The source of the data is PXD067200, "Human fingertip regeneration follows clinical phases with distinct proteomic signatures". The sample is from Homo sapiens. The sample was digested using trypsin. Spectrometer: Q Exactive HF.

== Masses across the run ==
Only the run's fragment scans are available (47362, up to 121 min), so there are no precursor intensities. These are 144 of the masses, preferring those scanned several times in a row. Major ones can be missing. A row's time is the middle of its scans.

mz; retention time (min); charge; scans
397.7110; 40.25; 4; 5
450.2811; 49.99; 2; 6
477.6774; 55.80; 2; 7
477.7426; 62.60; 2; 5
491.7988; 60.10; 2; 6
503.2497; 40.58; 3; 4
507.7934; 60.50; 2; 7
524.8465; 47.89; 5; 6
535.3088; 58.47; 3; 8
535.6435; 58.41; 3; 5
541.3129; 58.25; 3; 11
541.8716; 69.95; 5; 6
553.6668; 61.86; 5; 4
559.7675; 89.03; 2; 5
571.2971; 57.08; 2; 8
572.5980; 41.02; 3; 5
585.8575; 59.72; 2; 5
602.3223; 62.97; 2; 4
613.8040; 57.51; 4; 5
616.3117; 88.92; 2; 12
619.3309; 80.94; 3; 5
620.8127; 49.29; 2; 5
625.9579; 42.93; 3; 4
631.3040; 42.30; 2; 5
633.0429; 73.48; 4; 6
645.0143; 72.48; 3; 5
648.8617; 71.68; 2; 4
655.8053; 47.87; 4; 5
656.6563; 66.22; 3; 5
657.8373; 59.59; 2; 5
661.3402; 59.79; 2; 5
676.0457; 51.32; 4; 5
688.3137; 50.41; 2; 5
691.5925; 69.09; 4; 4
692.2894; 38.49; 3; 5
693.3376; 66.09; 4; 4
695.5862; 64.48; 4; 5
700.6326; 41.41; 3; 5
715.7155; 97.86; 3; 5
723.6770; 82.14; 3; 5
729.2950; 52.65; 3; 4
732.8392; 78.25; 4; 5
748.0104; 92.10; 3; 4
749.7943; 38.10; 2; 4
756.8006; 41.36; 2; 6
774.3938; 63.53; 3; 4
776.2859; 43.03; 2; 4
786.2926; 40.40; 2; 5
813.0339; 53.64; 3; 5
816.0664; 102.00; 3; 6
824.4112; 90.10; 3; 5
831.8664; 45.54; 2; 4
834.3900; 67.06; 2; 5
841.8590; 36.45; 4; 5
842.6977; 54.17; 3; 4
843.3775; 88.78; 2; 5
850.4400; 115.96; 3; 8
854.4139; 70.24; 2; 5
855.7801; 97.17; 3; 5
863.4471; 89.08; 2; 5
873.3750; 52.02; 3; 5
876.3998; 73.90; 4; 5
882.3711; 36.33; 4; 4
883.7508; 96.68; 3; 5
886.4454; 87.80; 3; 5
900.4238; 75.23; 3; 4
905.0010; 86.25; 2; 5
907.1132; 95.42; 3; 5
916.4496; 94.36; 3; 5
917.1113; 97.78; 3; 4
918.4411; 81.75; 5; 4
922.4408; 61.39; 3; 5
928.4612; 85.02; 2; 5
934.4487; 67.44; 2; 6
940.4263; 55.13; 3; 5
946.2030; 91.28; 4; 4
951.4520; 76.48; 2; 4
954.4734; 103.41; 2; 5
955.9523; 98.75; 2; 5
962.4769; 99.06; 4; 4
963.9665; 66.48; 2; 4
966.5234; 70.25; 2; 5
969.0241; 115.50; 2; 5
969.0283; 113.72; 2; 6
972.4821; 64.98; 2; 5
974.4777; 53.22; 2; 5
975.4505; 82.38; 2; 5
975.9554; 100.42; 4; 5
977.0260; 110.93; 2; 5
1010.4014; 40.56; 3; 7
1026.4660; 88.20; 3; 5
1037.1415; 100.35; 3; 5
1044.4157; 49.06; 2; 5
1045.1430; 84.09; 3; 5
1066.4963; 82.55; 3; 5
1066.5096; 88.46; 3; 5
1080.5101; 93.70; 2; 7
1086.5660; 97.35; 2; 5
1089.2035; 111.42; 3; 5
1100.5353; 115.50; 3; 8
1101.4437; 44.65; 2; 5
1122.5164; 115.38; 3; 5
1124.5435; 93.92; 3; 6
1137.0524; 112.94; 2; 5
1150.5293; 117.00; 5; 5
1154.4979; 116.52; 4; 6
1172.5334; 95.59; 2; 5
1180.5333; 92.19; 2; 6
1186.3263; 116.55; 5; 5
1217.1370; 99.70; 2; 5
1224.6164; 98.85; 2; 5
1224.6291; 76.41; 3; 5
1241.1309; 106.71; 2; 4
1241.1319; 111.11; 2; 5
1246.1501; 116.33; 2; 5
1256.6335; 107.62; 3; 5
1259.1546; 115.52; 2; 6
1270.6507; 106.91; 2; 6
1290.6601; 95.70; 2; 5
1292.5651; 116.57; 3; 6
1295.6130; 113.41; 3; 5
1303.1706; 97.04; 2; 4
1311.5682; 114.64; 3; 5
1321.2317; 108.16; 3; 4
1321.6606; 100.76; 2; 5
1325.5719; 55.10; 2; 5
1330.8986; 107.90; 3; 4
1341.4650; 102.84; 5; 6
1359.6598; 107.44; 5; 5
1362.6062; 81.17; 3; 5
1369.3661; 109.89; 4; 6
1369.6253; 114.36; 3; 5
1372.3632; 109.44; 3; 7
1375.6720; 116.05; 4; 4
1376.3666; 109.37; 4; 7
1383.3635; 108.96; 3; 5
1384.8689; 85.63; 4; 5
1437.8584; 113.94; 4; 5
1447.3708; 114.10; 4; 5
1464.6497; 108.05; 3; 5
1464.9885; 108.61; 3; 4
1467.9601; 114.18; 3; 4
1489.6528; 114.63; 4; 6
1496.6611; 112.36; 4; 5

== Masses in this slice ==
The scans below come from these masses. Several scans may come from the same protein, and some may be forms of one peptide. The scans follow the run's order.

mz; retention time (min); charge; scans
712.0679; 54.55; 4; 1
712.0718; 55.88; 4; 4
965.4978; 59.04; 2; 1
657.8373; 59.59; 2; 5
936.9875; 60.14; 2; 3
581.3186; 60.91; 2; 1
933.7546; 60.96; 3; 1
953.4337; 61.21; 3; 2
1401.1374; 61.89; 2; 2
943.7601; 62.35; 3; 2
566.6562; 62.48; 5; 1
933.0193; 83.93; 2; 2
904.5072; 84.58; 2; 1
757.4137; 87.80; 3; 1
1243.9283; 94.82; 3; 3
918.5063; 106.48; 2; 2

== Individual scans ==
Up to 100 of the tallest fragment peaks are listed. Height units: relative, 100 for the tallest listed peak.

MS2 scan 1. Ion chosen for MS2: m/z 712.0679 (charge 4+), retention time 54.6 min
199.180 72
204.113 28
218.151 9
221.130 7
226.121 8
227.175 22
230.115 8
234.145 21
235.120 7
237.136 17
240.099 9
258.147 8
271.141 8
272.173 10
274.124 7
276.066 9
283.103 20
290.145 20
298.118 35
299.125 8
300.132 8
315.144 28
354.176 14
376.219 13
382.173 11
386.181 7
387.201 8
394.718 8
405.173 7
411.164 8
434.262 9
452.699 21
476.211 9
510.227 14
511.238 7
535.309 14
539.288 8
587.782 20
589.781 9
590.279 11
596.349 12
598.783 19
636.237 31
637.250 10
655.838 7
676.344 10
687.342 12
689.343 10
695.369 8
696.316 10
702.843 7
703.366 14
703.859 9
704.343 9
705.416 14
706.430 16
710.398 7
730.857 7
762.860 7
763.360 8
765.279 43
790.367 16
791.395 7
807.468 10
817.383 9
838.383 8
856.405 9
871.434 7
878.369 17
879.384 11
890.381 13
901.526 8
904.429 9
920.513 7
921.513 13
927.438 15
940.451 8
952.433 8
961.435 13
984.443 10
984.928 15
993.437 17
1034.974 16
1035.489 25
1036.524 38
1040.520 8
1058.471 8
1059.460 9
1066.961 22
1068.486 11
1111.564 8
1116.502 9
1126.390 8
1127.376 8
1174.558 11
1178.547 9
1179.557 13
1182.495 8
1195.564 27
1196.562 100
First choice: WQQGNVFS(+27.99)C(+57.02)SVM(+15.99)HEALHNHYTQK (confidence 0.45) / WQQGNVFSC(+57.02)S(+27.99)VM(+15.99)HEALHNHYTQK (confidence 0.45)
Positional isomers that this scan does not fully resolve.
Peak assignments (top candidate): {"376.219": "y3", "539.288": "y4", "676.344": "y5", "226.121": "y5 3+", "927.438": "y7", "1040.520": "y8", "1111.564": "y9", "689.343": "y11 2+", "762.860": "y12 2+", "993.437": "y16 2+", "1066.961": "y17 2+", "1116.502": "y18 2+", "315.144": "b2", "258.147": "y2-NH3", "730.857": "y12-CH4SO 2+", "961.435": "y16-CH4SO 2+", "984.443": "y16-H2O 2+", "984.928": "y16-NH3 2+", "1034.974": "y17-CH4SO 2+", "1058.471": "y17-NH3 2+", "298.118": "b2-NH3", "696.316": "b6-NH3", "763.360": "y12 2+ M+1"}

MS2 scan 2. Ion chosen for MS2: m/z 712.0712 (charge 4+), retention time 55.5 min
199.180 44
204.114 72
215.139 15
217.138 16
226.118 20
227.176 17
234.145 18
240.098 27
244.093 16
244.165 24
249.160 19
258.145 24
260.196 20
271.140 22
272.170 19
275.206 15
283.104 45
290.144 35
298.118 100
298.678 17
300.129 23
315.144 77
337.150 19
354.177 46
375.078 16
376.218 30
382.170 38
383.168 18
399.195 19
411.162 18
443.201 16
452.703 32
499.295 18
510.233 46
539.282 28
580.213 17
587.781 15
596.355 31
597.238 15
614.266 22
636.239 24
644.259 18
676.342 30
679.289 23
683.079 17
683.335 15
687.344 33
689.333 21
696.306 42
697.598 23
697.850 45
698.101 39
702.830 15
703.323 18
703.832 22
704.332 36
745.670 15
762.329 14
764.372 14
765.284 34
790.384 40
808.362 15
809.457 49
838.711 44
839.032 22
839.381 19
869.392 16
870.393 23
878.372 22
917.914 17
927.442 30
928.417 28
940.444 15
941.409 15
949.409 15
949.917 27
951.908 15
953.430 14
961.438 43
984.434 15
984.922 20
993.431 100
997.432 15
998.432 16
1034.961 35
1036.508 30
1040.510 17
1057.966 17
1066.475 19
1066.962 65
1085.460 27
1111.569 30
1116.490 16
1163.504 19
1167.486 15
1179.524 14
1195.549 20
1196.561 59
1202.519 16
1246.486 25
First choice: WQQGNVFSC(+57.02)S(+27.99)VM(+15.99)HEALHNHYTQK (confidence 0.80) / WQQGNVFS(+27.99)C(+57.02)SVM(+15.99)HEALHNHYTQK (confidence 0.10)
Positional isomers that this scan does not fully resolve.
Peak assignments (top candidate): {"376.218": "y3", "539.282": "y4", "676.342": "y5", "226.118": "y5 3+", "790.384": "y6", "927.442": "y7", "1040.510": "y8", "1111.569": "y9", "689.333": "y11 2+", "949.917": "y15 2+", "993.431": "y16 2+", "1066.962": "y17 2+", "1116.490": "y18 2+", "315.144": "b2", "443.201": "b3", "614.266": "b5", "1085.460": "b18 2+", "258.145": "y2-NH3", "917.914": "y15-CH4SO 2+", "941.409": "y15-NH3 2+", "961.438": "y16-CH4SO 2+", "984.434": "y16-H2O 2+", "984.922": "y16-NH3 2+", "1034.961": "y17-CH4SO 2+", "1057.966": "y17-H2O 2+", "298.118": "b2-NH3", "597.238": "b5-NH3", "696.306": "b6-NH3", "271.140": "internal GNV", "300.129": "internal QGN", "399.195": "internal QGNV"}

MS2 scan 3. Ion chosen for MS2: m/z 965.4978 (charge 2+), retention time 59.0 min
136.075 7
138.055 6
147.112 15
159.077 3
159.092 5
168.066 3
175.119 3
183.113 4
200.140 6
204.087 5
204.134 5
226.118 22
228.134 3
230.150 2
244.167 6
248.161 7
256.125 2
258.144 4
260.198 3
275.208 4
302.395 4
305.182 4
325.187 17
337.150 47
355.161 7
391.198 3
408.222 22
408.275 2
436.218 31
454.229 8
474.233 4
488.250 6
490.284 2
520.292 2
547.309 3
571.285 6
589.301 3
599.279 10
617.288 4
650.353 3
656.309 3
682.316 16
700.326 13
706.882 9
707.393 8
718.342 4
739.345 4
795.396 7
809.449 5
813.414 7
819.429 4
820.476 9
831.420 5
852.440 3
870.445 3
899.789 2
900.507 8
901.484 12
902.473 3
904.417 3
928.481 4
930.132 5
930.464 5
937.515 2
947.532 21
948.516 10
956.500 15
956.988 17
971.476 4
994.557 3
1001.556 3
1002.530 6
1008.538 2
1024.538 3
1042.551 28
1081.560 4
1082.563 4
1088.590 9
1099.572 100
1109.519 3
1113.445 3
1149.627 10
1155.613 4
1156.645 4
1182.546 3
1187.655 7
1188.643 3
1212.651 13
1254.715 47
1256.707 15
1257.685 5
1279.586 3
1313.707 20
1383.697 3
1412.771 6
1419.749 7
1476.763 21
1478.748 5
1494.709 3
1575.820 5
First choice: EPQVYTLPPSRDE(+57.02)LTK (confidence 0.55) / EPQVYTLPPSRD(+57.02)ELTK (confidence 0.15)
Positional isomers that this scan does not fully resolve.
Peak assignments (top candidate): {"147.112": "y1", "248.161": "y2", "547.309": "y4", "1002.530": "y8", "1099.572": "y9", "1212.651": "y10", "1313.707": "y11", "1476.763": "y12", "1575.820": "y13", "852.440": "y14 2+", "355.161": "b3", "454.229": "b4", "617.288": "b5", "718.342": "b6", "831.420": "b7", "928.481": "b8", "1383.697": "b12", "230.150": "y2-H2O", "1081.560": "y9-H2O", "1082.563": "y9-NH3", "337.150": "b3-H2O", "436.218": "b4-H2O", "599.279": "b5-H2O", "700.326": "b6-H2O", "813.414": "b7-H2O", "589.301": "a5", "956.500": "precursor-H2O 2+", "956.988": "precursor-NH3 2+", "200.140": "internal QV-CO", "226.118": "internal PQ", "228.134": "internal QV", "325.187": "internal PQV", "391.198": "internal QVY", "488.250": "internal PQVY", "571.285": "internal RDE(+57.02)L", "136.075": "imm(Y)"}

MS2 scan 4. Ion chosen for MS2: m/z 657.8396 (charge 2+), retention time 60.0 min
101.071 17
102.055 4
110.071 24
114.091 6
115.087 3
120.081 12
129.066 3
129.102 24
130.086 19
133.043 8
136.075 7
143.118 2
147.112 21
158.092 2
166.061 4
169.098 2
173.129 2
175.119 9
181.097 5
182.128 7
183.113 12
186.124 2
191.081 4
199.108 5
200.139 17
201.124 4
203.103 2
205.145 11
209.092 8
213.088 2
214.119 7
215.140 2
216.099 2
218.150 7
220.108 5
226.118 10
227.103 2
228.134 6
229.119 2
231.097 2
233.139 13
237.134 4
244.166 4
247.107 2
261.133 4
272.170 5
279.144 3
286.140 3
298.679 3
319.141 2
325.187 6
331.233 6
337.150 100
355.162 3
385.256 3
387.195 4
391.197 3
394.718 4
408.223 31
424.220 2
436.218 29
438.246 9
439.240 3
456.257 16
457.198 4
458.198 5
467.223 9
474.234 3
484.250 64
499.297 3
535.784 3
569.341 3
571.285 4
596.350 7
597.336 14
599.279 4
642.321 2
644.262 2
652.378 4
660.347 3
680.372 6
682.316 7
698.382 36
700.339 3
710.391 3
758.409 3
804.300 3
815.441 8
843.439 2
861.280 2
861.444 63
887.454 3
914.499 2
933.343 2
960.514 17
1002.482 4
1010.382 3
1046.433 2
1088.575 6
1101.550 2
First choice: EPQVYTLPPS(+27.99)R (confidence 0.85)
Peak assignments: {"175.119": "y1", "387.195": "y3", "484.250": "y4", "597.336": "y5", "698.382": "y6", "861.444": "y7", "960.514": "y8", "1088.575": "y9", "227.103": "b2", "355.162": "b3", "158.092": "y1-NH3", "467.223": "y4-NH3", "680.372": "y6-H2O", "843.439": "y7-H2O", "535.784": "y9-H2O 2+", "209.092": "b2-H2O", "337.150": "b3-H2O", "436.218": "b4-H2O", "599.279": "b5-H2O", "102.055": "a1", "199.108": "a2", "200.139": "internal QV-CO", "213.088": "internal PS(+27.99)", "215.140": "internal TL", "226.118": "internal PQ", "228.134": "internal QV", "325.187": "internal PQV", "391.197": "internal QVY", "101.071": "imm(Q)", "136.075": "imm(Y)"}

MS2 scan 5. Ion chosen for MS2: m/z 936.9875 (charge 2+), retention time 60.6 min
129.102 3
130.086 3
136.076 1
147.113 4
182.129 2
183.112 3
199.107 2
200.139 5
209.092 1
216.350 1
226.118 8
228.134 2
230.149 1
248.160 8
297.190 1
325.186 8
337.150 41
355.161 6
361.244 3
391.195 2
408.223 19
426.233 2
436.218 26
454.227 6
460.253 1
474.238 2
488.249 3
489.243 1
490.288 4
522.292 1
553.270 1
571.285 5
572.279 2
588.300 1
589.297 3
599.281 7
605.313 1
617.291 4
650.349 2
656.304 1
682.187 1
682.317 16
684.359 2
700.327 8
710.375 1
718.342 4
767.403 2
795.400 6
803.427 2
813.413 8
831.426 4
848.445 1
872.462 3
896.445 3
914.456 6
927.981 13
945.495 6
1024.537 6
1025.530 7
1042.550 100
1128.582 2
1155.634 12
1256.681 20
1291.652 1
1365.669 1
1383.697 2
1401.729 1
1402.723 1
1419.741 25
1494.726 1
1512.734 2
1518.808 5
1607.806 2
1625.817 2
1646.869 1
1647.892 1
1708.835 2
Compared with scan 4, the neutral mass is about 558.30 Da heavier. Shared peaks include scan 4's b3. Shifted by that mass: that scan's y3 to 945.495 (y8 here), y4 to 1042.550 (y9 here), y5 to 1155.634 (y10 here), y6 to 1256.681 (y11 here), y7 to 1419.741 (y12 here).
First choice: EPQVYTLPPSRDELTK (confidence 0.99)
Peak assignments: {"147.113": "y1", "248.160": "y2", "361.244": "y3", "490.288": "y4", "605.313": "y5", "848.445": "y7", "945.495": "y8", "1042.550": "y9", "1155.634": "y10", "1256.681": "y11", "1419.741": "y12", "710.375": "y12 2+", "1518.808": "y13", "1646.869": "y14", "872.462": "y15 2+", "355.161": "b3", "454.227": "b4", "617.291": "b5", "718.342": "b6", "831.426": "b7", "1025.530": "b9", "1383.697": "b12", "1512.734": "b13", "1625.817": "b14", "813.413": "b14 2+", "129.102": "y1-H2O", "130.086": "y1-NH3", "230.149": "y2-H2O", "1024.537": "y9-H2O", "1401.729": "y12-H2O", "1402.723": "y12-NH3", "209.092": "b2-H2O", "337.150": "b3-H2O", "436.218": "b4-H2O", "599.281": "b5-H2O", "700.327": "b6-H2O", "1365.669": "b12-H2O", "1494.726": "b13-H2O", "1607.806": "b14-H2O", "1708.835": "b15-H2O", "199.107": "a2", "426.233": "a4", "589.297": "a5", "803.427": "a7", "927.981": "precursor-H2O 2+", "200.139": "internal QV-CO", "226.118": "internal PQ", "228.134": "internal QV", "325.186": "internal PQV", "391.195": "internal QVY", "488.249": "internal PQVY", "553.270": "internal PPSRD", "682.317": "internal PPSRDE", "136.076": "imm(Y)"}

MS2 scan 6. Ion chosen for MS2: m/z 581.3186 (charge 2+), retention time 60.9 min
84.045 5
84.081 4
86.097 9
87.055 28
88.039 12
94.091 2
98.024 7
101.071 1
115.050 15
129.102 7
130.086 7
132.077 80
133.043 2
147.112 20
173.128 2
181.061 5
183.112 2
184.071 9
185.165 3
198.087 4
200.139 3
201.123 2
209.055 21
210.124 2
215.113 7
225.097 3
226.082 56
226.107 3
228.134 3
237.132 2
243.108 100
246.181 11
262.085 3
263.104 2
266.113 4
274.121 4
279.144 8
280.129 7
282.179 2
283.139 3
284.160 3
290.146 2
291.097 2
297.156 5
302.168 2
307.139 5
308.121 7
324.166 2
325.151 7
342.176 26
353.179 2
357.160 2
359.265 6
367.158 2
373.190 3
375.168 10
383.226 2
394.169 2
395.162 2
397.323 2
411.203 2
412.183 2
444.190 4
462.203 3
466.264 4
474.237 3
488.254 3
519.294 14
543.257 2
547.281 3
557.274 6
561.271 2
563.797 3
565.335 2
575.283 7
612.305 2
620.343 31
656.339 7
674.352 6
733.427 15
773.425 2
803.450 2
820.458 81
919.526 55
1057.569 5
First choice: NQVSLTC(+57.02)LVK (confidence 0.99)
Peak assignments: {"147.112": "y1", "246.181": "y2", "359.265": "y3", "519.294": "y4", "620.343": "y5", "733.427": "y6", "820.458": "y7", "919.526": "y8", "243.108": "b2", "342.176": "b3", "129.102": "y1-H2O", "130.086": "y1-NH3", "225.097": "b2-H2O", "226.082": "b2-NH3", "324.166": "b3-H2O", "325.151": "b3-NH3", "412.183": "b4-NH3", "87.055": "a1", "215.113": "a2", "173.128": "internal SL-CO", "183.112": "internal SL-H2O", "200.139": "internal QV-CO", "201.123": "internal SL", "228.134": "internal QV", "262.085": "internal TC(+57.02)", "274.121": "internal C(+57.02)L", "284.160": "internal SLT-H2O", "302.168": "internal SLT", "357.160": "internal LTC(+57.02)-H2O", "373.190": "internal C(+57.02)LV", "375.168": "internal LTC(+57.02)", "462.203": "internal SLTC(+57.02)", "474.237": "internal TC(+57.02)LV", "488.254": "internal LTC(+57.02)L", "84.045": "imm(Q-NH3)", "84.081": "imm(K-NH3)", "86.097": "imm(L/I)", "101.071": "imm(Q)", "133.043": "imm(C(cam))"}

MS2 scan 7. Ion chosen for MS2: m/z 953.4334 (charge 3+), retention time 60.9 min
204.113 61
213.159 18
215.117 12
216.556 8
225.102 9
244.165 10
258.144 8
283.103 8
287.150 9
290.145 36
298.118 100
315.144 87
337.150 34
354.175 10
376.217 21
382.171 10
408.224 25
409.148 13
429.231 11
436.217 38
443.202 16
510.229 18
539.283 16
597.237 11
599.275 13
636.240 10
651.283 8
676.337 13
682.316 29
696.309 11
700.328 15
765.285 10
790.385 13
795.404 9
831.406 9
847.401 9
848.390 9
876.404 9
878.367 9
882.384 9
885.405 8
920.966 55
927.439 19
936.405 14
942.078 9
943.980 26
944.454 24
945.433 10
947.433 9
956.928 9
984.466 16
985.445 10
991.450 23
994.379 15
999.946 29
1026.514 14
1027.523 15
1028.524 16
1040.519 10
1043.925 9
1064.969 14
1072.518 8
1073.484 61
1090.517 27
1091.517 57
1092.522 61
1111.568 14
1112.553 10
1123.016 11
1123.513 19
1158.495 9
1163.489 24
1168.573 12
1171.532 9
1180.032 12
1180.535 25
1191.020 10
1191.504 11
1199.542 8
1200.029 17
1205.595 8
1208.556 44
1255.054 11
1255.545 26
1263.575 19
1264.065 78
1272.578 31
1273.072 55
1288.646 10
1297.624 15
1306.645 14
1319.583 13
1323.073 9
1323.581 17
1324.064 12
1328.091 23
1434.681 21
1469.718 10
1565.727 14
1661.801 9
First choice: WQQGNVFSC(+57.02)SVMHE(+57.02)ALHNHYTQK (confidence 0.70)
Peak assignments: {"376.217": "y3", "539.283": "y4", "676.337": "y5", "790.385": "y6", "927.439": "y7", "1040.519": "y8", "1111.568": "y9", "1297.624": "y10", "1434.681": "y11", "1565.727": "y12", "876.404": "y14 2+", "999.946": "y16 2+", "1073.484": "y17 2+", "1123.016": "y18 2+", "1180.032": "y19 2+", "1208.556": "y20 2+", "1272.578": "y21 2+", "315.144": "b2", "443.202": "b3", "947.433": "b8", "258.144": "y2-NH3", "1064.969": "y17-NH3 2+", "1171.532": "y19-NH3 2+", "1199.542": "y20-H2O 2+", "1200.029": "y20-NH3 2+", "1263.575": "y21-H2O 2+", "1264.065": "y21-NH3 2+", "1328.091": "y22-NH3 2+", "298.118": "b2-NH3", "597.237": "b5-NH3", "696.309": "b6-NH3", "287.150": "a2", "1123.513": "y18 2+ M+1", "1180.535": "y19 2+ M+1", "1273.072": "y21 2+ M+1"}

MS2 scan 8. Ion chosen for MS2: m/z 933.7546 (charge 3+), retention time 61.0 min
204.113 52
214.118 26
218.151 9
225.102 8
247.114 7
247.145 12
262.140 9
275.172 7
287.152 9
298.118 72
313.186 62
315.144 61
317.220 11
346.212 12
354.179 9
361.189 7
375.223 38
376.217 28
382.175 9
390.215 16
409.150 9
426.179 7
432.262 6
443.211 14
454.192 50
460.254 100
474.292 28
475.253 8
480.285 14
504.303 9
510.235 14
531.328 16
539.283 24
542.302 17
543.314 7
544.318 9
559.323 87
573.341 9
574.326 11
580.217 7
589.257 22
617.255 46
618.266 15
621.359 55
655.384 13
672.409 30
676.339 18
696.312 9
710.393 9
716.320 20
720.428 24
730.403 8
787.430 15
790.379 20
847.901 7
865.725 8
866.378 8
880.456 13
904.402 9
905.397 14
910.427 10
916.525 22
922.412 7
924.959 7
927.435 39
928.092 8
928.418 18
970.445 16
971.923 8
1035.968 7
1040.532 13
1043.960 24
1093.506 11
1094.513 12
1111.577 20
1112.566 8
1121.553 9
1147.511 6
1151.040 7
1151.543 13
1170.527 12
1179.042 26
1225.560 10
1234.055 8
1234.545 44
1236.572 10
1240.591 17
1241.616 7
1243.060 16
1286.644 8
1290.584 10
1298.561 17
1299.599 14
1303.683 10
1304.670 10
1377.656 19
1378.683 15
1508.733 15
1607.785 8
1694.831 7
First choice: WQQGNVFSC(+57.02)S(-18.01)VM(+15.99)HEALHNHYTQK (confidence 0.45) / WQQGNVFS(-18.01)C(+57.02)SVM(+15.99)HEALHNHYTQK (confidence 0.45)
Positional isomers that this scan does not fully resolve.
Peak assignments (top candidate): {"275.172": "y2", "376.217": "y3", "539.283": "y4", "676.339": "y5", "790.379": "y6", "927.435": "y7", "1040.532": "y8", "1111.577": "y9", "1240.591": "y10", "1377.656": "y11", "970.445": "y16 2+", "1043.960": "y17 2+", "1093.506": "y18 2+", "1179.042": "y20 2+", "1243.060": "y21 2+", "315.144": "b2", "443.211": "b3", "910.427": "y7-NH3", "1170.527": "y20-NH3 2+", "1234.055": "y21-H2O 2+", "1234.545": "y21-NH3 2+", "1298.561": "y22-NH3 2+", "298.118": "b2-NH3", "426.179": "b3-NH3", "696.312": "b6-NH3", "287.152": "a2", "928.092": "precursor-NH3 3+", "361.189": "internal NVF", "928.418": "precursor-NH3 3+ M+1"}

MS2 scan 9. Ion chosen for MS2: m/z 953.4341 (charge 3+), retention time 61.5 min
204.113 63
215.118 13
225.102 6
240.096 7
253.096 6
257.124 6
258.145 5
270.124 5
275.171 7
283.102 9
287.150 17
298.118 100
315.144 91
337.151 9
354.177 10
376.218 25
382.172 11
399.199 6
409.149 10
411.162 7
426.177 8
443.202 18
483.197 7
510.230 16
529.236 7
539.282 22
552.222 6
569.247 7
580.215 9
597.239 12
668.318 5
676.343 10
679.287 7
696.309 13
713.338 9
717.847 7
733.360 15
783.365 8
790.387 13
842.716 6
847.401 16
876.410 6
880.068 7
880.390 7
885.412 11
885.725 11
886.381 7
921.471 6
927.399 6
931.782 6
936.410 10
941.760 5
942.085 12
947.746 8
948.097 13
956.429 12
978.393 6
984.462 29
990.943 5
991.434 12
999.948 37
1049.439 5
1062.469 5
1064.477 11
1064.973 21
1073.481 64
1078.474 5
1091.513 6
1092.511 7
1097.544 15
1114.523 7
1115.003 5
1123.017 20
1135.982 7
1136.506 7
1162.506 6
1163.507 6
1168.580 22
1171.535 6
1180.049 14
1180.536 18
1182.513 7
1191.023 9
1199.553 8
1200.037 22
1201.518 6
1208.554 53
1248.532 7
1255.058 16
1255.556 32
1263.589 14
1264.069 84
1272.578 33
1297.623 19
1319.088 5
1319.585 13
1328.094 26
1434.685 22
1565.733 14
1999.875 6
First choice: WQQGNVFSC(+57.02)SVMHEALHNH(+57.02)YTQK (confidence 0.50) / WQQGNVFSC(+57.02)SVMHEALH(+57.02)NHYTQK (confidence 0.20)
Positional isomers that this scan does not fully resolve.
Peak assignments (top candidate): {"275.171": "y2", "376.218": "y3", "539.282": "y4", "733.360": "y5", "847.401": "y6", "984.462": "y7", "1097.544": "y8", "1168.580": "y9", "1297.623": "y10", "1434.685": "y11", "717.847": "y11 2+", "1565.733": "y12", "783.365": "y12 2+", "876.410": "y14 2+", "956.429": "y15 2+", "999.948": "y16 2+", "1073.481": "y17 2+", "1123.017": "y18 2+", "1208.554": "y20 2+", "1272.578": "y21 2+", "315.144": "b2", "443.202": "b3", "713.338": "b6", "258.145": "y2-NH3", "990.943": "y16-H2O 2+", "991.434": "y16-NH3 2+", "1064.477": "y17-H2O 2+", "1064.973": "y17-NH3 2+", "1171.535": "y19-NH3 2+", "1199.553": "y20-H2O 2+", "1200.037": "y20-NH3 2+", "1264.069": "y21-NH3 2+", "1328.094": "y22-NH3 2+", "298.118": "b2-NH3", "426.177": "b3-NH3", "483.197": "b4-NH3", "597.239": "b5-NH3", "696.309": "b6-NH3", "287.150": "a2", "257.124": "internal QQ", "399.199": "internal QGNV"}

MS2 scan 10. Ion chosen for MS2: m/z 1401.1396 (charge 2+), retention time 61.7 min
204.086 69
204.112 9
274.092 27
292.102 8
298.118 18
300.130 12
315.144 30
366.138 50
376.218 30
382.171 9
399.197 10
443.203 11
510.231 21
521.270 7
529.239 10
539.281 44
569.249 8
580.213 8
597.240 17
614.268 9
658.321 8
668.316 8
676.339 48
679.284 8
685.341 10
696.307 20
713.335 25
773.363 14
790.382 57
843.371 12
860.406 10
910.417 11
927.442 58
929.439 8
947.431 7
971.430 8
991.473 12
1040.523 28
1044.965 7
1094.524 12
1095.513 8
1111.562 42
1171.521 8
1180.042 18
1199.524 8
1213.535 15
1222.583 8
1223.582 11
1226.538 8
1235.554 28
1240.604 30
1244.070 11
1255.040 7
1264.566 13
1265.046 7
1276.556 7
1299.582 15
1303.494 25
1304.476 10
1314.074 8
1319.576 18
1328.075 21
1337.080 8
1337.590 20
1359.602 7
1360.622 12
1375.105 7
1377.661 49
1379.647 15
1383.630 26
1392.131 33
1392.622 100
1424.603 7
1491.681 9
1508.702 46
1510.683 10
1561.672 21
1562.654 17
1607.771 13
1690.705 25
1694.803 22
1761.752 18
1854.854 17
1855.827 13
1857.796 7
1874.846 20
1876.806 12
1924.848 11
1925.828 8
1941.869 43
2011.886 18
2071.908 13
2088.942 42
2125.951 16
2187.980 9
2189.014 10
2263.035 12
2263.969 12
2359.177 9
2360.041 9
First choice: WQQGNVFSC(+57.02)SVMHEALHNHYTQK (confidence 0.99)
Peak assignments: {"376.218": "y3", "539.281": "y4", "676.339": "y5", "790.382": "y6", "927.442": "y7", "1040.523": "y8", "1111.562": "y9", "1240.604": "y10", "1377.661": "y11", "1508.702": "y12", "1607.771": "y13", "1694.803": "y14", "1854.854": "y15", "1941.869": "y16", "971.430": "y16 2+", "2088.942": "y17", "1044.965": "y17 2+", "2187.980": "y18", "1180.042": "y20 2+", "1244.070": "y21 2+", "315.144": "b2", "443.203": "b3", "614.268": "b5", "713.335": "b6", "860.406": "b7", "947.431": "b8", "1424.603": "b12", "1561.672": "b13", "1690.705": "b14", "1761.752": "b15", "1874.846": "b16", "2011.886": "b17", "2125.951": "b18", "1213.535": "b20 2+", "1328.075": "b22 2+", "521.270": "y4-H2O", "658.321": "y5-H2O", "773.363": "y6-NH3", "910.417": "y7-NH3", "1222.583": "y10-H2O", "1223.582": "y10-NH3", "1360.622": "y11-NH3", "1491.681": "y12-NH3", "1924.848": "y16-NH3", "2071.908": "y17-NH3", "1171.521": "y20-NH3 2+", "1235.554": "y21-NH3 2+", "1299.582": "y22-NH3 2+", "298.118": "b2-NH3", "597.240": "b5-NH3", "696.307": "b6-NH3", "843.371": "b7-NH3", "1276.556": "b11-NH3", "1857.796": "b16-NH3", "1255.040": "b21-H2O 2+", "1319.576": "b22-NH3 2+", "685.341": "a6", "1392.131": "precursor-H2O 2+", "1392.622": "precursor-NH3 2+", "300.130": "internal QGN", "399.197": "internal QGNV"}

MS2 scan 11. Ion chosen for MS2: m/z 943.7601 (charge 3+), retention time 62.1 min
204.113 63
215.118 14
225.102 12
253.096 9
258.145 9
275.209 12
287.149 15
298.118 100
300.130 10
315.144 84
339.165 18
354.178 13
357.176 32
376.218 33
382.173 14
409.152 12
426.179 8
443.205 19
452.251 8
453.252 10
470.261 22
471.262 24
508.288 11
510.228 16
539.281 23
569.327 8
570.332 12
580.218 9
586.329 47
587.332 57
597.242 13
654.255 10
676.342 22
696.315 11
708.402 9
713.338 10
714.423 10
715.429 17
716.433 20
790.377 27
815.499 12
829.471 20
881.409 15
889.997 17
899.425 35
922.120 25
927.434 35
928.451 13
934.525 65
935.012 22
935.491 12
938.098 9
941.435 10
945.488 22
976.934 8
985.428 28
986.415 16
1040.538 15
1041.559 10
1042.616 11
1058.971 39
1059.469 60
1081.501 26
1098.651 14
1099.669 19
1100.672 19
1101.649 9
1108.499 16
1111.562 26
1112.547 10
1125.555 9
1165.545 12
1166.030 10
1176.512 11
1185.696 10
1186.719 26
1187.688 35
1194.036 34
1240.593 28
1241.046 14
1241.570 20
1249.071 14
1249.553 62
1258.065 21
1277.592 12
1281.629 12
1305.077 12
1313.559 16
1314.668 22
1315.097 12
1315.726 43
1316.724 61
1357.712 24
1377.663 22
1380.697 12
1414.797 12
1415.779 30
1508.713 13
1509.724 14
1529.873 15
First choice: WQQGNVFSC(+57.02)S(+27.99)VMHEALHNHYTQK (confidence 0.45) / WQQGNVFS(+27.99)C(+57.02)SVMHEALHNHYTQK (confidence 0.45)
Positional isomers that this scan does not fully resolve.
Peak assignments (top candidate): {"376.218": "y3", "539.281": "y4", "676.342": "y5", "790.377": "y6", "927.434": "y7", "1040.538": "y8", "1111.562": "y9", "1240.593": "y10", "1377.663": "y11", "1508.713": "y12", "985.428": "y16 2+", "1058.971": "y17 2+", "1108.499": "y18 2+", "1165.545": "y19 2+", "1194.036": "y20 2+", "1258.065": "y21 2+", "315.144": "b2", "443.205": "b3", "713.338": "b6", "258.145": "y2-NH3", "976.934": "y16-NH3 2+", "1249.071": "y21-H2O 2+", "1249.553": "y21-NH3 2+", "1313.559": "y22-NH3 2+", "298.118": "b2-NH3", "426.179": "b3-NH3", "597.242": "b5-NH3", "696.315": "b6-NH3", "287.149": "a2", "938.098": "precursor-NH3 3+", "300.130": "internal QGN", "1059.469": "y17 2+ M+1", "1509.724": "y12 M+1"}

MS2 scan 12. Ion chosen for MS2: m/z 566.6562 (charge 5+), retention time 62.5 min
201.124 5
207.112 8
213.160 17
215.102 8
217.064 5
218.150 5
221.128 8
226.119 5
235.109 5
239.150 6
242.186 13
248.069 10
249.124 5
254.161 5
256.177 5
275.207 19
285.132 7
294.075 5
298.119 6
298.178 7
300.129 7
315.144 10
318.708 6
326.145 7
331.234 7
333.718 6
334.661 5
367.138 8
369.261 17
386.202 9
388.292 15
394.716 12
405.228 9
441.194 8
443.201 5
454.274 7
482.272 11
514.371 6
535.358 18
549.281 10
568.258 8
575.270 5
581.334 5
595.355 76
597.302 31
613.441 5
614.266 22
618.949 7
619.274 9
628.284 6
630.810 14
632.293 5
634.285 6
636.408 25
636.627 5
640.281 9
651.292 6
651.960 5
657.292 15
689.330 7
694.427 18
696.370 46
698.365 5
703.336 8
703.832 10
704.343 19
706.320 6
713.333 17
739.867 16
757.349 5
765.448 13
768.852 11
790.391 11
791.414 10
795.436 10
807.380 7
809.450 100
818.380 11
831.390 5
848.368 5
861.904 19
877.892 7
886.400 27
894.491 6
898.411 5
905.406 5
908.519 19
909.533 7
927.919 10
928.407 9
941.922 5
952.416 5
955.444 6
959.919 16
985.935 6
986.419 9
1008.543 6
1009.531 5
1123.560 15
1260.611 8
Against scan 10, the neutral mass is about 27.98 Da heavier. Recurring here: that scan's b2, b3, b5 and b6. Moved by the same mass: that scan's y6 to 818.380, y7 to 955.444.
First choice: WQQGNVFSC(+57.02)SVMHEALHNHYT(+27.99)QK (confidence 0.80)
Peak assignments: {"704.343": "y5", "818.380": "y6", "955.444": "y7", "703.336": "y11 2+", "768.852": "y12 2+", "861.904": "y14 2+", "941.922": "y15 2+", "628.284": "y15 3+", "657.292": "y16 3+", "706.320": "y17 3+", "315.144": "b2", "443.201": "b3", "614.266": "b5", "713.333": "b6", "386.202": "y3-H2O", "298.119": "b2-NH3", "703.832": "y11 2+ M+1"}

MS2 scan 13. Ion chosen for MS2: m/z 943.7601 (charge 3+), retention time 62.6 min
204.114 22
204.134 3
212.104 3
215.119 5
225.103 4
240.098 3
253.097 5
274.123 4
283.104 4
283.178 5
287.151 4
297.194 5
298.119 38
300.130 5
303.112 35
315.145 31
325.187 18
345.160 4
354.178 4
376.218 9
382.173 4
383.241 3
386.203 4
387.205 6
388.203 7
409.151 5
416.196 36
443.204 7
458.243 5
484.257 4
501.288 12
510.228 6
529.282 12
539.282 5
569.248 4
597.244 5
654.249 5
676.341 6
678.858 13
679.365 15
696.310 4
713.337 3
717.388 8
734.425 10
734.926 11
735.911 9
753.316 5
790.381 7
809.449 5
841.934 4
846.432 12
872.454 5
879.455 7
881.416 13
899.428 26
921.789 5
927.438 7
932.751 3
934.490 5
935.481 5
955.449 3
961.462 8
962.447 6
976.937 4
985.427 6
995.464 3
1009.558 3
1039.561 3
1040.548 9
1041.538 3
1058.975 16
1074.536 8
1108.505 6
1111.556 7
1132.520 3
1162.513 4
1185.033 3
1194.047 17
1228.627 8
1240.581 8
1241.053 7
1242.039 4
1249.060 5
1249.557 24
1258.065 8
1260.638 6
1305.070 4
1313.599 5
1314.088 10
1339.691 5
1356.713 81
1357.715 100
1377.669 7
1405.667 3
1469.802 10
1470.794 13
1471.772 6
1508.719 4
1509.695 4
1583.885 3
First choice: WQQGNVFS(+27.99)C(+57.02)SVMHEALHNHYTQK (confidence 0.45) / WQQGNVFSC(+57.02)S(+27.99)VMHEALHNHYTQK (confidence 0.45)
Positional isomers that this scan does not fully resolve.
Peak assignments (top candidate): {"376.218": "y3", "539.282": "y4", "676.341": "y5", "790.381": "y6", "927.438": "y7", "1111.556": "y9", "1377.669": "y11", "1508.719": "y12", "985.427": "y16 2+", "1058.975": "y17 2+", "1108.505": "y18 2+", "1194.047": "y20 2+", "1258.065": "y21 2+", "315.145": "b2", "443.204": "b3", "713.337": "b6", "976.937": "y16-NH3 2+", "1185.033": "y20-H2O 2+", "1249.060": "y21-H2O 2+", "1249.557": "y21-NH3 2+", "1313.599": "y22-NH3 2+", "298.119": "b2-NH3", "597.244": "b5-NH3", "696.310": "b6-NH3", "287.151": "a2", "300.130": "internal QGN"}

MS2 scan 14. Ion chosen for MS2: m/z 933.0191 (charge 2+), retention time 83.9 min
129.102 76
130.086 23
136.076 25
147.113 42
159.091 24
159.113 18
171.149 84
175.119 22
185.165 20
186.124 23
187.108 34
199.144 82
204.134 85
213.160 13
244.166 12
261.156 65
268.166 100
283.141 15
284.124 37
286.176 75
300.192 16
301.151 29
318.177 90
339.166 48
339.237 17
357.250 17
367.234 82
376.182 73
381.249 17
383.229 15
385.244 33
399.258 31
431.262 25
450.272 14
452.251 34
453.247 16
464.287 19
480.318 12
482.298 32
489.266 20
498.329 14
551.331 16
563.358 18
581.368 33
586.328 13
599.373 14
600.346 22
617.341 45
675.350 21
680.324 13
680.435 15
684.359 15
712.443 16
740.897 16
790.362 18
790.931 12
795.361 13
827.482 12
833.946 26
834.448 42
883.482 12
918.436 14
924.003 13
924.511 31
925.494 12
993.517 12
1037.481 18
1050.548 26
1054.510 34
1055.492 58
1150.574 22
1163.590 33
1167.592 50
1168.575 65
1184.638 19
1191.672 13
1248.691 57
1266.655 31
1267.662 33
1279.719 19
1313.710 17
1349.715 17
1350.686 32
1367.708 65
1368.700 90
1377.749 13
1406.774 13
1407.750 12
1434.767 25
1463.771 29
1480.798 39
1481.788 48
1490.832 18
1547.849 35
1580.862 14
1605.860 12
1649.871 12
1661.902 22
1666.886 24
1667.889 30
First choice: VVSVLTVLH(+57.02)QDWLNGK (confidence 0.40) / VVSVLTVLHQD(+57.02)WLNGK (confidence 0.30)
Positional isomers that this scan does not fully resolve.
Peak assignments (top candidate): {"147.113": "y1", "204.134": "y2", "318.177": "y3", "431.262": "y4", "617.341": "y5", "1054.510": "y8", "1167.592": "y9", "1266.655": "y10", "1367.708": "y11", "684.359": "y11 2+", "1480.798": "y12", "740.897": "y12 2+", "1666.886": "y14", "833.946": "y14 2+", "883.482": "y15 2+", "199.144": "b2", "286.176": "b3", "385.244": "b4", "498.329": "b5", "599.373": "b6", "1248.691": "b11", "1434.767": "b12", "1547.849": "b13", "1661.902": "b14", "129.102": "y1-H2O", "130.086": "y1-NH3", "186.124": "y2-H2O", "187.108": "y2-NH3", "301.151": "y3-NH3", "1037.481": "y8-NH3", "1150.574": "y9-NH3", "1350.686": "y11-NH3", "675.350": "y11-H2O 2+", "1463.771": "y12-NH3", "1649.871": "y14-NH3", "268.166": "b3-H2O", "367.234": "b4-H2O", "480.318": "b5-H2O", "581.368": "b6-H2O", "680.435": "b7-H2O", "171.149": "a2", "357.250": "a4", "1406.774": "a12", "924.003": "precursor-H2O 2+", "924.511": "precursor-NH3 2+", "185.165": "internal VL-CO", "213.160": "internal VL", "300.192": "internal SVL", "399.258": "internal VSVL", "159.091": "imm(W)", "834.448": "y14 2+ M+1", "1267.662": "y10 M+1", "1368.700": "y11 M+1", "1667.889": "y14 M+1"}

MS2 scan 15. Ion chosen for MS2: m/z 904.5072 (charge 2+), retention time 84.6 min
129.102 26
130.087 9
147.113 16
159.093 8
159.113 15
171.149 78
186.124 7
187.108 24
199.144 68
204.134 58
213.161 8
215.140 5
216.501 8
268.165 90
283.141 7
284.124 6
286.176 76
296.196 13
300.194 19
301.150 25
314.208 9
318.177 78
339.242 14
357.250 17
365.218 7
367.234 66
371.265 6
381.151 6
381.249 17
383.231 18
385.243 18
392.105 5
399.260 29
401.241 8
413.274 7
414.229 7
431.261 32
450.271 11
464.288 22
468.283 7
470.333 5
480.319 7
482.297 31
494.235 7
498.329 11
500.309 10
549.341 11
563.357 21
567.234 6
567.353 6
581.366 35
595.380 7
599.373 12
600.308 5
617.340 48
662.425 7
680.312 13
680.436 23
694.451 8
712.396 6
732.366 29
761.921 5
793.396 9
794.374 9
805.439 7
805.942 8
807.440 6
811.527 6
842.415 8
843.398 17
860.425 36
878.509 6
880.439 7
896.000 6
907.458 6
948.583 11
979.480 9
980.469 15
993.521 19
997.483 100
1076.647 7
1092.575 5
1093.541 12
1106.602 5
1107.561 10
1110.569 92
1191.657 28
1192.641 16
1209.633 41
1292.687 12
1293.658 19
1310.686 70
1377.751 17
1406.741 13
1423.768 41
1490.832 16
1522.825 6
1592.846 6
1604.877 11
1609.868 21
First choice: VVSVLTVLHQDWLNGK (confidence 0.99)
Peak assignments: {"147.113": "y1", "204.134": "y2", "318.177": "y3", "431.261": "y4", "617.340": "y5", "732.366": "y6", "860.425": "y7", "997.483": "y8", "1110.569": "y9", "1209.633": "y10", "1310.686": "y11", "1423.768": "y12", "1522.825": "y13", "761.921": "y13 2+", "1609.868": "y14", "805.439": "y14 2+", "199.144": "b2", "286.176": "b3", "385.243": "b4", "498.329": "b5", "599.373": "b6", "811.527": "b8", "948.583": "b9", "1076.647": "b10", "1377.751": "b12", "1490.832": "b13", "1604.877": "b14", "129.102": "y1-H2O", "130.087": "y1-NH3", "186.124": "y2-H2O", "187.108": "y2-NH3", "301.150": "y3-NH3", "414.229": "y4-NH3", "600.308": "y5-NH3", "842.415": "y7-H2O", "843.398": "y7-NH3", "979.480": "y8-H2O", "1093.541": "y9-NH3", "1293.658": "y11-NH3", "1406.741": "y12-NH3", "1592.846": "y14-NH3", "268.165": "b3-H2O", "367.234": "b4-H2O", "480.319": "b5-H2O", "581.366": "b6-H2O", "680.436": "b7-H2O", "171.149": "a2", "357.250": "a4", "470.333": "a5", "896.000": "precursor-NH3 2+", "213.161": "internal VL", "215.140": "internal LT", "296.196": "internal VLT-H2O", "300.194": "internal SVL", "314.208": "internal VLT", "381.151": "internal HQD", "399.260": "internal VSVL", "401.241": "internal SVLT", "413.274": "internal VLTV", "494.235": "internal LHQD", "567.234": "internal HQDW", "159.093": "imm(W)", "805.942": "y14 2+ M+1"}

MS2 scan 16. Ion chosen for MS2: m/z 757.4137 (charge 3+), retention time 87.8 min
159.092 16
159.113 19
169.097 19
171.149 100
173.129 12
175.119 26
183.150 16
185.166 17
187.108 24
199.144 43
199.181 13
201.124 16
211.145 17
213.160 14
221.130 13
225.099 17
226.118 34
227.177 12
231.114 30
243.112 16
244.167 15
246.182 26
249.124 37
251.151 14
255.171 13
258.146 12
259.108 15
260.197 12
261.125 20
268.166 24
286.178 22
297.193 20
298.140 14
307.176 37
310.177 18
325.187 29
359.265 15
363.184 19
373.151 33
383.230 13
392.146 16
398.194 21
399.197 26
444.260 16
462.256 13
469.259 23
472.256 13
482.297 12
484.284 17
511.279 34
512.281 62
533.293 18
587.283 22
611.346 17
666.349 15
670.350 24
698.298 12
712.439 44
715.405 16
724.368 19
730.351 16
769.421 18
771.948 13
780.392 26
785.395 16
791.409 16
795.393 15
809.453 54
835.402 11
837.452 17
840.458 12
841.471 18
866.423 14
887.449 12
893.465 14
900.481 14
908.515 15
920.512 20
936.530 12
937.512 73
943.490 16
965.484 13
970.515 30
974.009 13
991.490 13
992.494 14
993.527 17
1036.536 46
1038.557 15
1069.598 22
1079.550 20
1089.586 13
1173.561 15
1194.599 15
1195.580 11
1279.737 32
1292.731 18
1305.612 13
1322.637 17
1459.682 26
Compared with scan 15, this peptide measures about 462.22 Da heavier. Recurring here: that scan's b2 and b3. Moved by the same mass: that scan's y2 to 666.349 (y5 here), y3 to 780.392 (y6 here), y4 to 893.465 (y7 here), y5 to 1079.550 (y8 here), y6 to 1194.599 (y9 here).
First choice: VVSVLTVLHQDWLNGK(+42.01)EYK (confidence 0.85) / VVSVLTVLHQDWLNGKEYK(+42.01) (confidence 0.05)
Positional isomers that this scan does not fully resolve.
Peak assignments (top candidate): {"310.177": "y2", "666.349": "y5", "780.392": "y6", "893.465": "y7", "1079.550": "y8", "1194.599": "y9", "1322.637": "y10", "1459.682": "y11", "730.351": "y11 2+", "943.490": "y15 2+", "1036.536": "y17 2+", "199.144": "b2", "286.178": "b3", "1305.612": "y10-NH3", "268.166": "b3-H2O", "171.149": "a2", "159.092": "imm(W)"}

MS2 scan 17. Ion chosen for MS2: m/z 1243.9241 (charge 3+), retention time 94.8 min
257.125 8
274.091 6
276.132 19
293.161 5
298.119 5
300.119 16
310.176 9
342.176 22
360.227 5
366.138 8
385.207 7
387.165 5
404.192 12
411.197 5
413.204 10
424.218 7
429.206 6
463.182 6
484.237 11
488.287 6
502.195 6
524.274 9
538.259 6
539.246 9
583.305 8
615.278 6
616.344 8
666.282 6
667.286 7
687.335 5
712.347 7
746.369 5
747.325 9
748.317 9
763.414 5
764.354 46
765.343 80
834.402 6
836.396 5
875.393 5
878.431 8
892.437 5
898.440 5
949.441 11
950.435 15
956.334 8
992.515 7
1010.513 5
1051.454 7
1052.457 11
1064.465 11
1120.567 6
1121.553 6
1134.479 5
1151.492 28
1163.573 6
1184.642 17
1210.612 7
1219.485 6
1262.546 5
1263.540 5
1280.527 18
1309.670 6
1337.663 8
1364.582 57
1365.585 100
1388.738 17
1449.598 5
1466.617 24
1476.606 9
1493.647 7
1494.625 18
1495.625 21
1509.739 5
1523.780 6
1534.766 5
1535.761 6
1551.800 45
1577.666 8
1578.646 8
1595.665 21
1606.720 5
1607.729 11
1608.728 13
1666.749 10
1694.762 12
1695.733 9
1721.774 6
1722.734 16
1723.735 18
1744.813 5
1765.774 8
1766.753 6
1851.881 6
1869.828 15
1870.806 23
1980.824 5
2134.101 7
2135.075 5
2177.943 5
First choice: NQVSLTC(+57.02)LVK(+43.01)GFYPSDIAVEWESNGQPENNYK (confidence 0.35)
Peak assignments: {"310.176": "y2", "424.218": "y3", "538.259": "y4", "764.354": "y6", "949.441": "y8", "342.176": "b3", "429.206": "b4", "747.325": "y6-NH3", "875.393": "y7-NH3", "411.197": "b4-H2O", "524.274": "b5-H2O", "898.440": "b8-H2O", "1535.761": "b13-H2O"}

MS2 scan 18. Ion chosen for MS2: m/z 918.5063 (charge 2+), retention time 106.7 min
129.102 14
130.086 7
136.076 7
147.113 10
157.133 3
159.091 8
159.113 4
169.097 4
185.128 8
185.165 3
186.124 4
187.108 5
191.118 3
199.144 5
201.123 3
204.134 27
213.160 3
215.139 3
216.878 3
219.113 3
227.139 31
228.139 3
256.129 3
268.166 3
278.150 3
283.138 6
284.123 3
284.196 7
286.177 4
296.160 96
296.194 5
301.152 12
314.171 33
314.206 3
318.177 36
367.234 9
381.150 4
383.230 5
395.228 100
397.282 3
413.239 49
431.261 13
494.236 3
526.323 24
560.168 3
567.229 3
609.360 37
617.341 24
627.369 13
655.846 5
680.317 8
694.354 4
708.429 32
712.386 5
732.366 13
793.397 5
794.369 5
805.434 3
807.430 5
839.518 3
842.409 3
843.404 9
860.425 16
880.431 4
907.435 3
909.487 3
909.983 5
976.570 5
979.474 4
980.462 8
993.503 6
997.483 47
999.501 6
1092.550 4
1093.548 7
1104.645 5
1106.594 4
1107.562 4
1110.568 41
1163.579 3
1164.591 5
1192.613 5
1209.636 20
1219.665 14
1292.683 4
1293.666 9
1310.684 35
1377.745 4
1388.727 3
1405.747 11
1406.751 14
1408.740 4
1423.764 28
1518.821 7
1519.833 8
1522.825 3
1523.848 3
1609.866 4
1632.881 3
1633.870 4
Compared with scan 15, the neutral mass is about 28.00 Da heavier. The peaks in common include scan 15's y8, y9, y10, y11, y12, y13, y14 and y14 2+. Moved by the same mass: scan 15's b2 to 227.139, b3 to 314.171, b4 to 413.239, b5 to 526.323, b6 to 627.369.
First choice: (+27.99)-VVSVLTVLHQDWLNGK (confidence 0.85)
Peak assignments: {"147.113": "y1", "204.134": "y2", "318.177": "y3", "431.261": "y4", "617.341": "y5", "732.366": "y6", "860.425": "y7", "997.483": "y8", "1110.568": "y9", "1209.636": "y10", "1310.684": "y11", "655.846": "y11 2+", "1423.764": "y12", "712.386": "y12 2+", "1522.825": "y13", "1609.866": "y14", "805.434": "y14 2+", "227.139": "b2", "314.171": "b3", "413.239": "b4", "526.323": "b5", "627.369": "b6", "839.518": "b8", "1104.645": "b10", "1219.665": "b11", "1405.747": "b12", "1518.821": "b13", "1632.881": "b14", "129.102": "y1-H2O", "130.086": "y1-NH3", "186.124": "y2-H2O", "187.108": "y2-NH3", "301.152": "y3-NH3", "842.409": "y7-H2O", "843.404": "y7-NH3", "979.474": "y8-H2O", "980.462": "y8-NH3", "1092.550": "y9-H2O", "1093.548": "y9-NH3", "1192.613": "y10-NH3", "1292.683": "y11-H2O", "1293.666": "y11-NH3", "1406.751": "y12-NH3", "296.160": "b3-H2O", "395.228": "b4-H2O", "609.360": "b6-H2O", "708.429": "b7-H2O", "1388.727": "b12-NH3", "199.144": "a2", "286.177": "a3", "1377.745": "a12", "909.983": "precursor-NH3 2+", "185.165": "internal VL-CO", "201.123": "internal TV", "213.160": "internal VL", "215.139": "internal LT", "296.194": "internal VLT-H2O", "314.206": "internal VLT", "381.150": "internal HQD", "494.236": "internal LHQD", "567.229": "internal HQDW", "159.091": "imm(W)", "1519.833": "b13 M+1"}

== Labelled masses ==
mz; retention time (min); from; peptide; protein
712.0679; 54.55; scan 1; WQQGNVFS(+27.99)C(+57.02)SVM(+15.99)HEALHNHYTQK (site uncertain); Immunoglobulin gamma-1 heavy chain (P0DOX5) (or a close relative)
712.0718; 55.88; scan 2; WQQGNVFSC(+57.02)S(+27.99)VM(+15.99)HEALHNHYTQK (site uncertain); Immunoglobulin gamma-1 heavy chain (P0DOX5) (or a close relative)
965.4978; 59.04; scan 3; EPQVYTLPPSRDE(+57.02)LTK (uncertain); Immunoglobulin gamma-1 heavy chain (P0DOX5) (or a close relative), if the peptide is right
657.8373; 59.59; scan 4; EPQVYTLPPS(+27.99)R; Immunoglobulin gamma-1 heavy chain (P0DOX5) (or a close relative)
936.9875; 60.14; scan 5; EPQVYTLPPSRDELTK; Immunoglobulin gamma-1 heavy chain (P0DOX5) (or a close relative)
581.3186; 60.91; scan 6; NQVSLTC(+57.02)LVK; Immunoglobulin gamma-1 heavy chain (P0DOX5) (or a close relative)
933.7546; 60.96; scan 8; WQQGNVFSC(+57.02)S(-18.01)VM(+15.99)HEALHNHYTQK (site uncertain); Immunoglobulin gamma-1 heavy chain (P0DOX5) (or a close relative)
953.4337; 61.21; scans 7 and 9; WQQGNVFSC(+57.02)SVMHE(+57.02)ALHNHYTQK (uncertain); Immunoglobulin gamma-1 heavy chain (P0DOX5) (or a close relative), if the peptide is right
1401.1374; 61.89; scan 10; WQQGNVFSC(+57.02)SVMHEALHNHYTQK; Immunoglobulin gamma-1 heavy chain (P0DOX5) (or a close relative)
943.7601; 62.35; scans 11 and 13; WQQGNVFSC(+57.02)S(+27.99)VMHEALHNHYTQK (site uncertain); Immunoglobulin gamma-1 heavy chain (P0DOX5) (or a close relative)
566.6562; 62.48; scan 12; WQQGNVFSC(+57.02)SVMHEALHNHYT(+27.99)QK (uncertain); Immunoglobulin gamma-1 heavy chain (P0DOX5) (or a close relative), if the peptide is right
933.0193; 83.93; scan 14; VVSVLTVLH(+57.02)QDWLNGK (only a guess); Immunoglobulin gamma-1 heavy chain (P0DOX5) (or a close relative), if the peptide is right
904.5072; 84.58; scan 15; VVSVLTVLHQDWLNGK; Immunoglobulin gamma-1 heavy chain (P0DOX5) (or a close relative)
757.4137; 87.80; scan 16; VVSVLTVLHQDWLNGK(+42.01)EYK (site uncertain); Immunoglobulin gamma-1 heavy chain (P0DOX5) (or a close relative)
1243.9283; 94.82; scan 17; NQVSLTC(+57.02)LVK(+43.01)GFYPSDIAVEWESNGQPENNYK (only a guess); Immunoglobulin gamma-1 heavy chain (P0DOX5) (or a close relative), if the peptide is right
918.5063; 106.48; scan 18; (+27.99)-VVSVLTVLHQDWLNGK; Immunoglobulin gamma-1 heavy chain (P0DOX5) (or a close relative)

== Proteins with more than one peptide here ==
- Scans 1, 2, 4, 5, 6, 8, 10, 11, 13, 15, 16 and 18: 6 peptides of Immunoglobulin gamma-1 heavy chain (P0DOX5). These scans cover residues 304-322, 347-372 and 419-441 of its 449 residues. Each could also come from a close relative. Scans 3, 7, 9, 12, 14 and 17 may belong here too.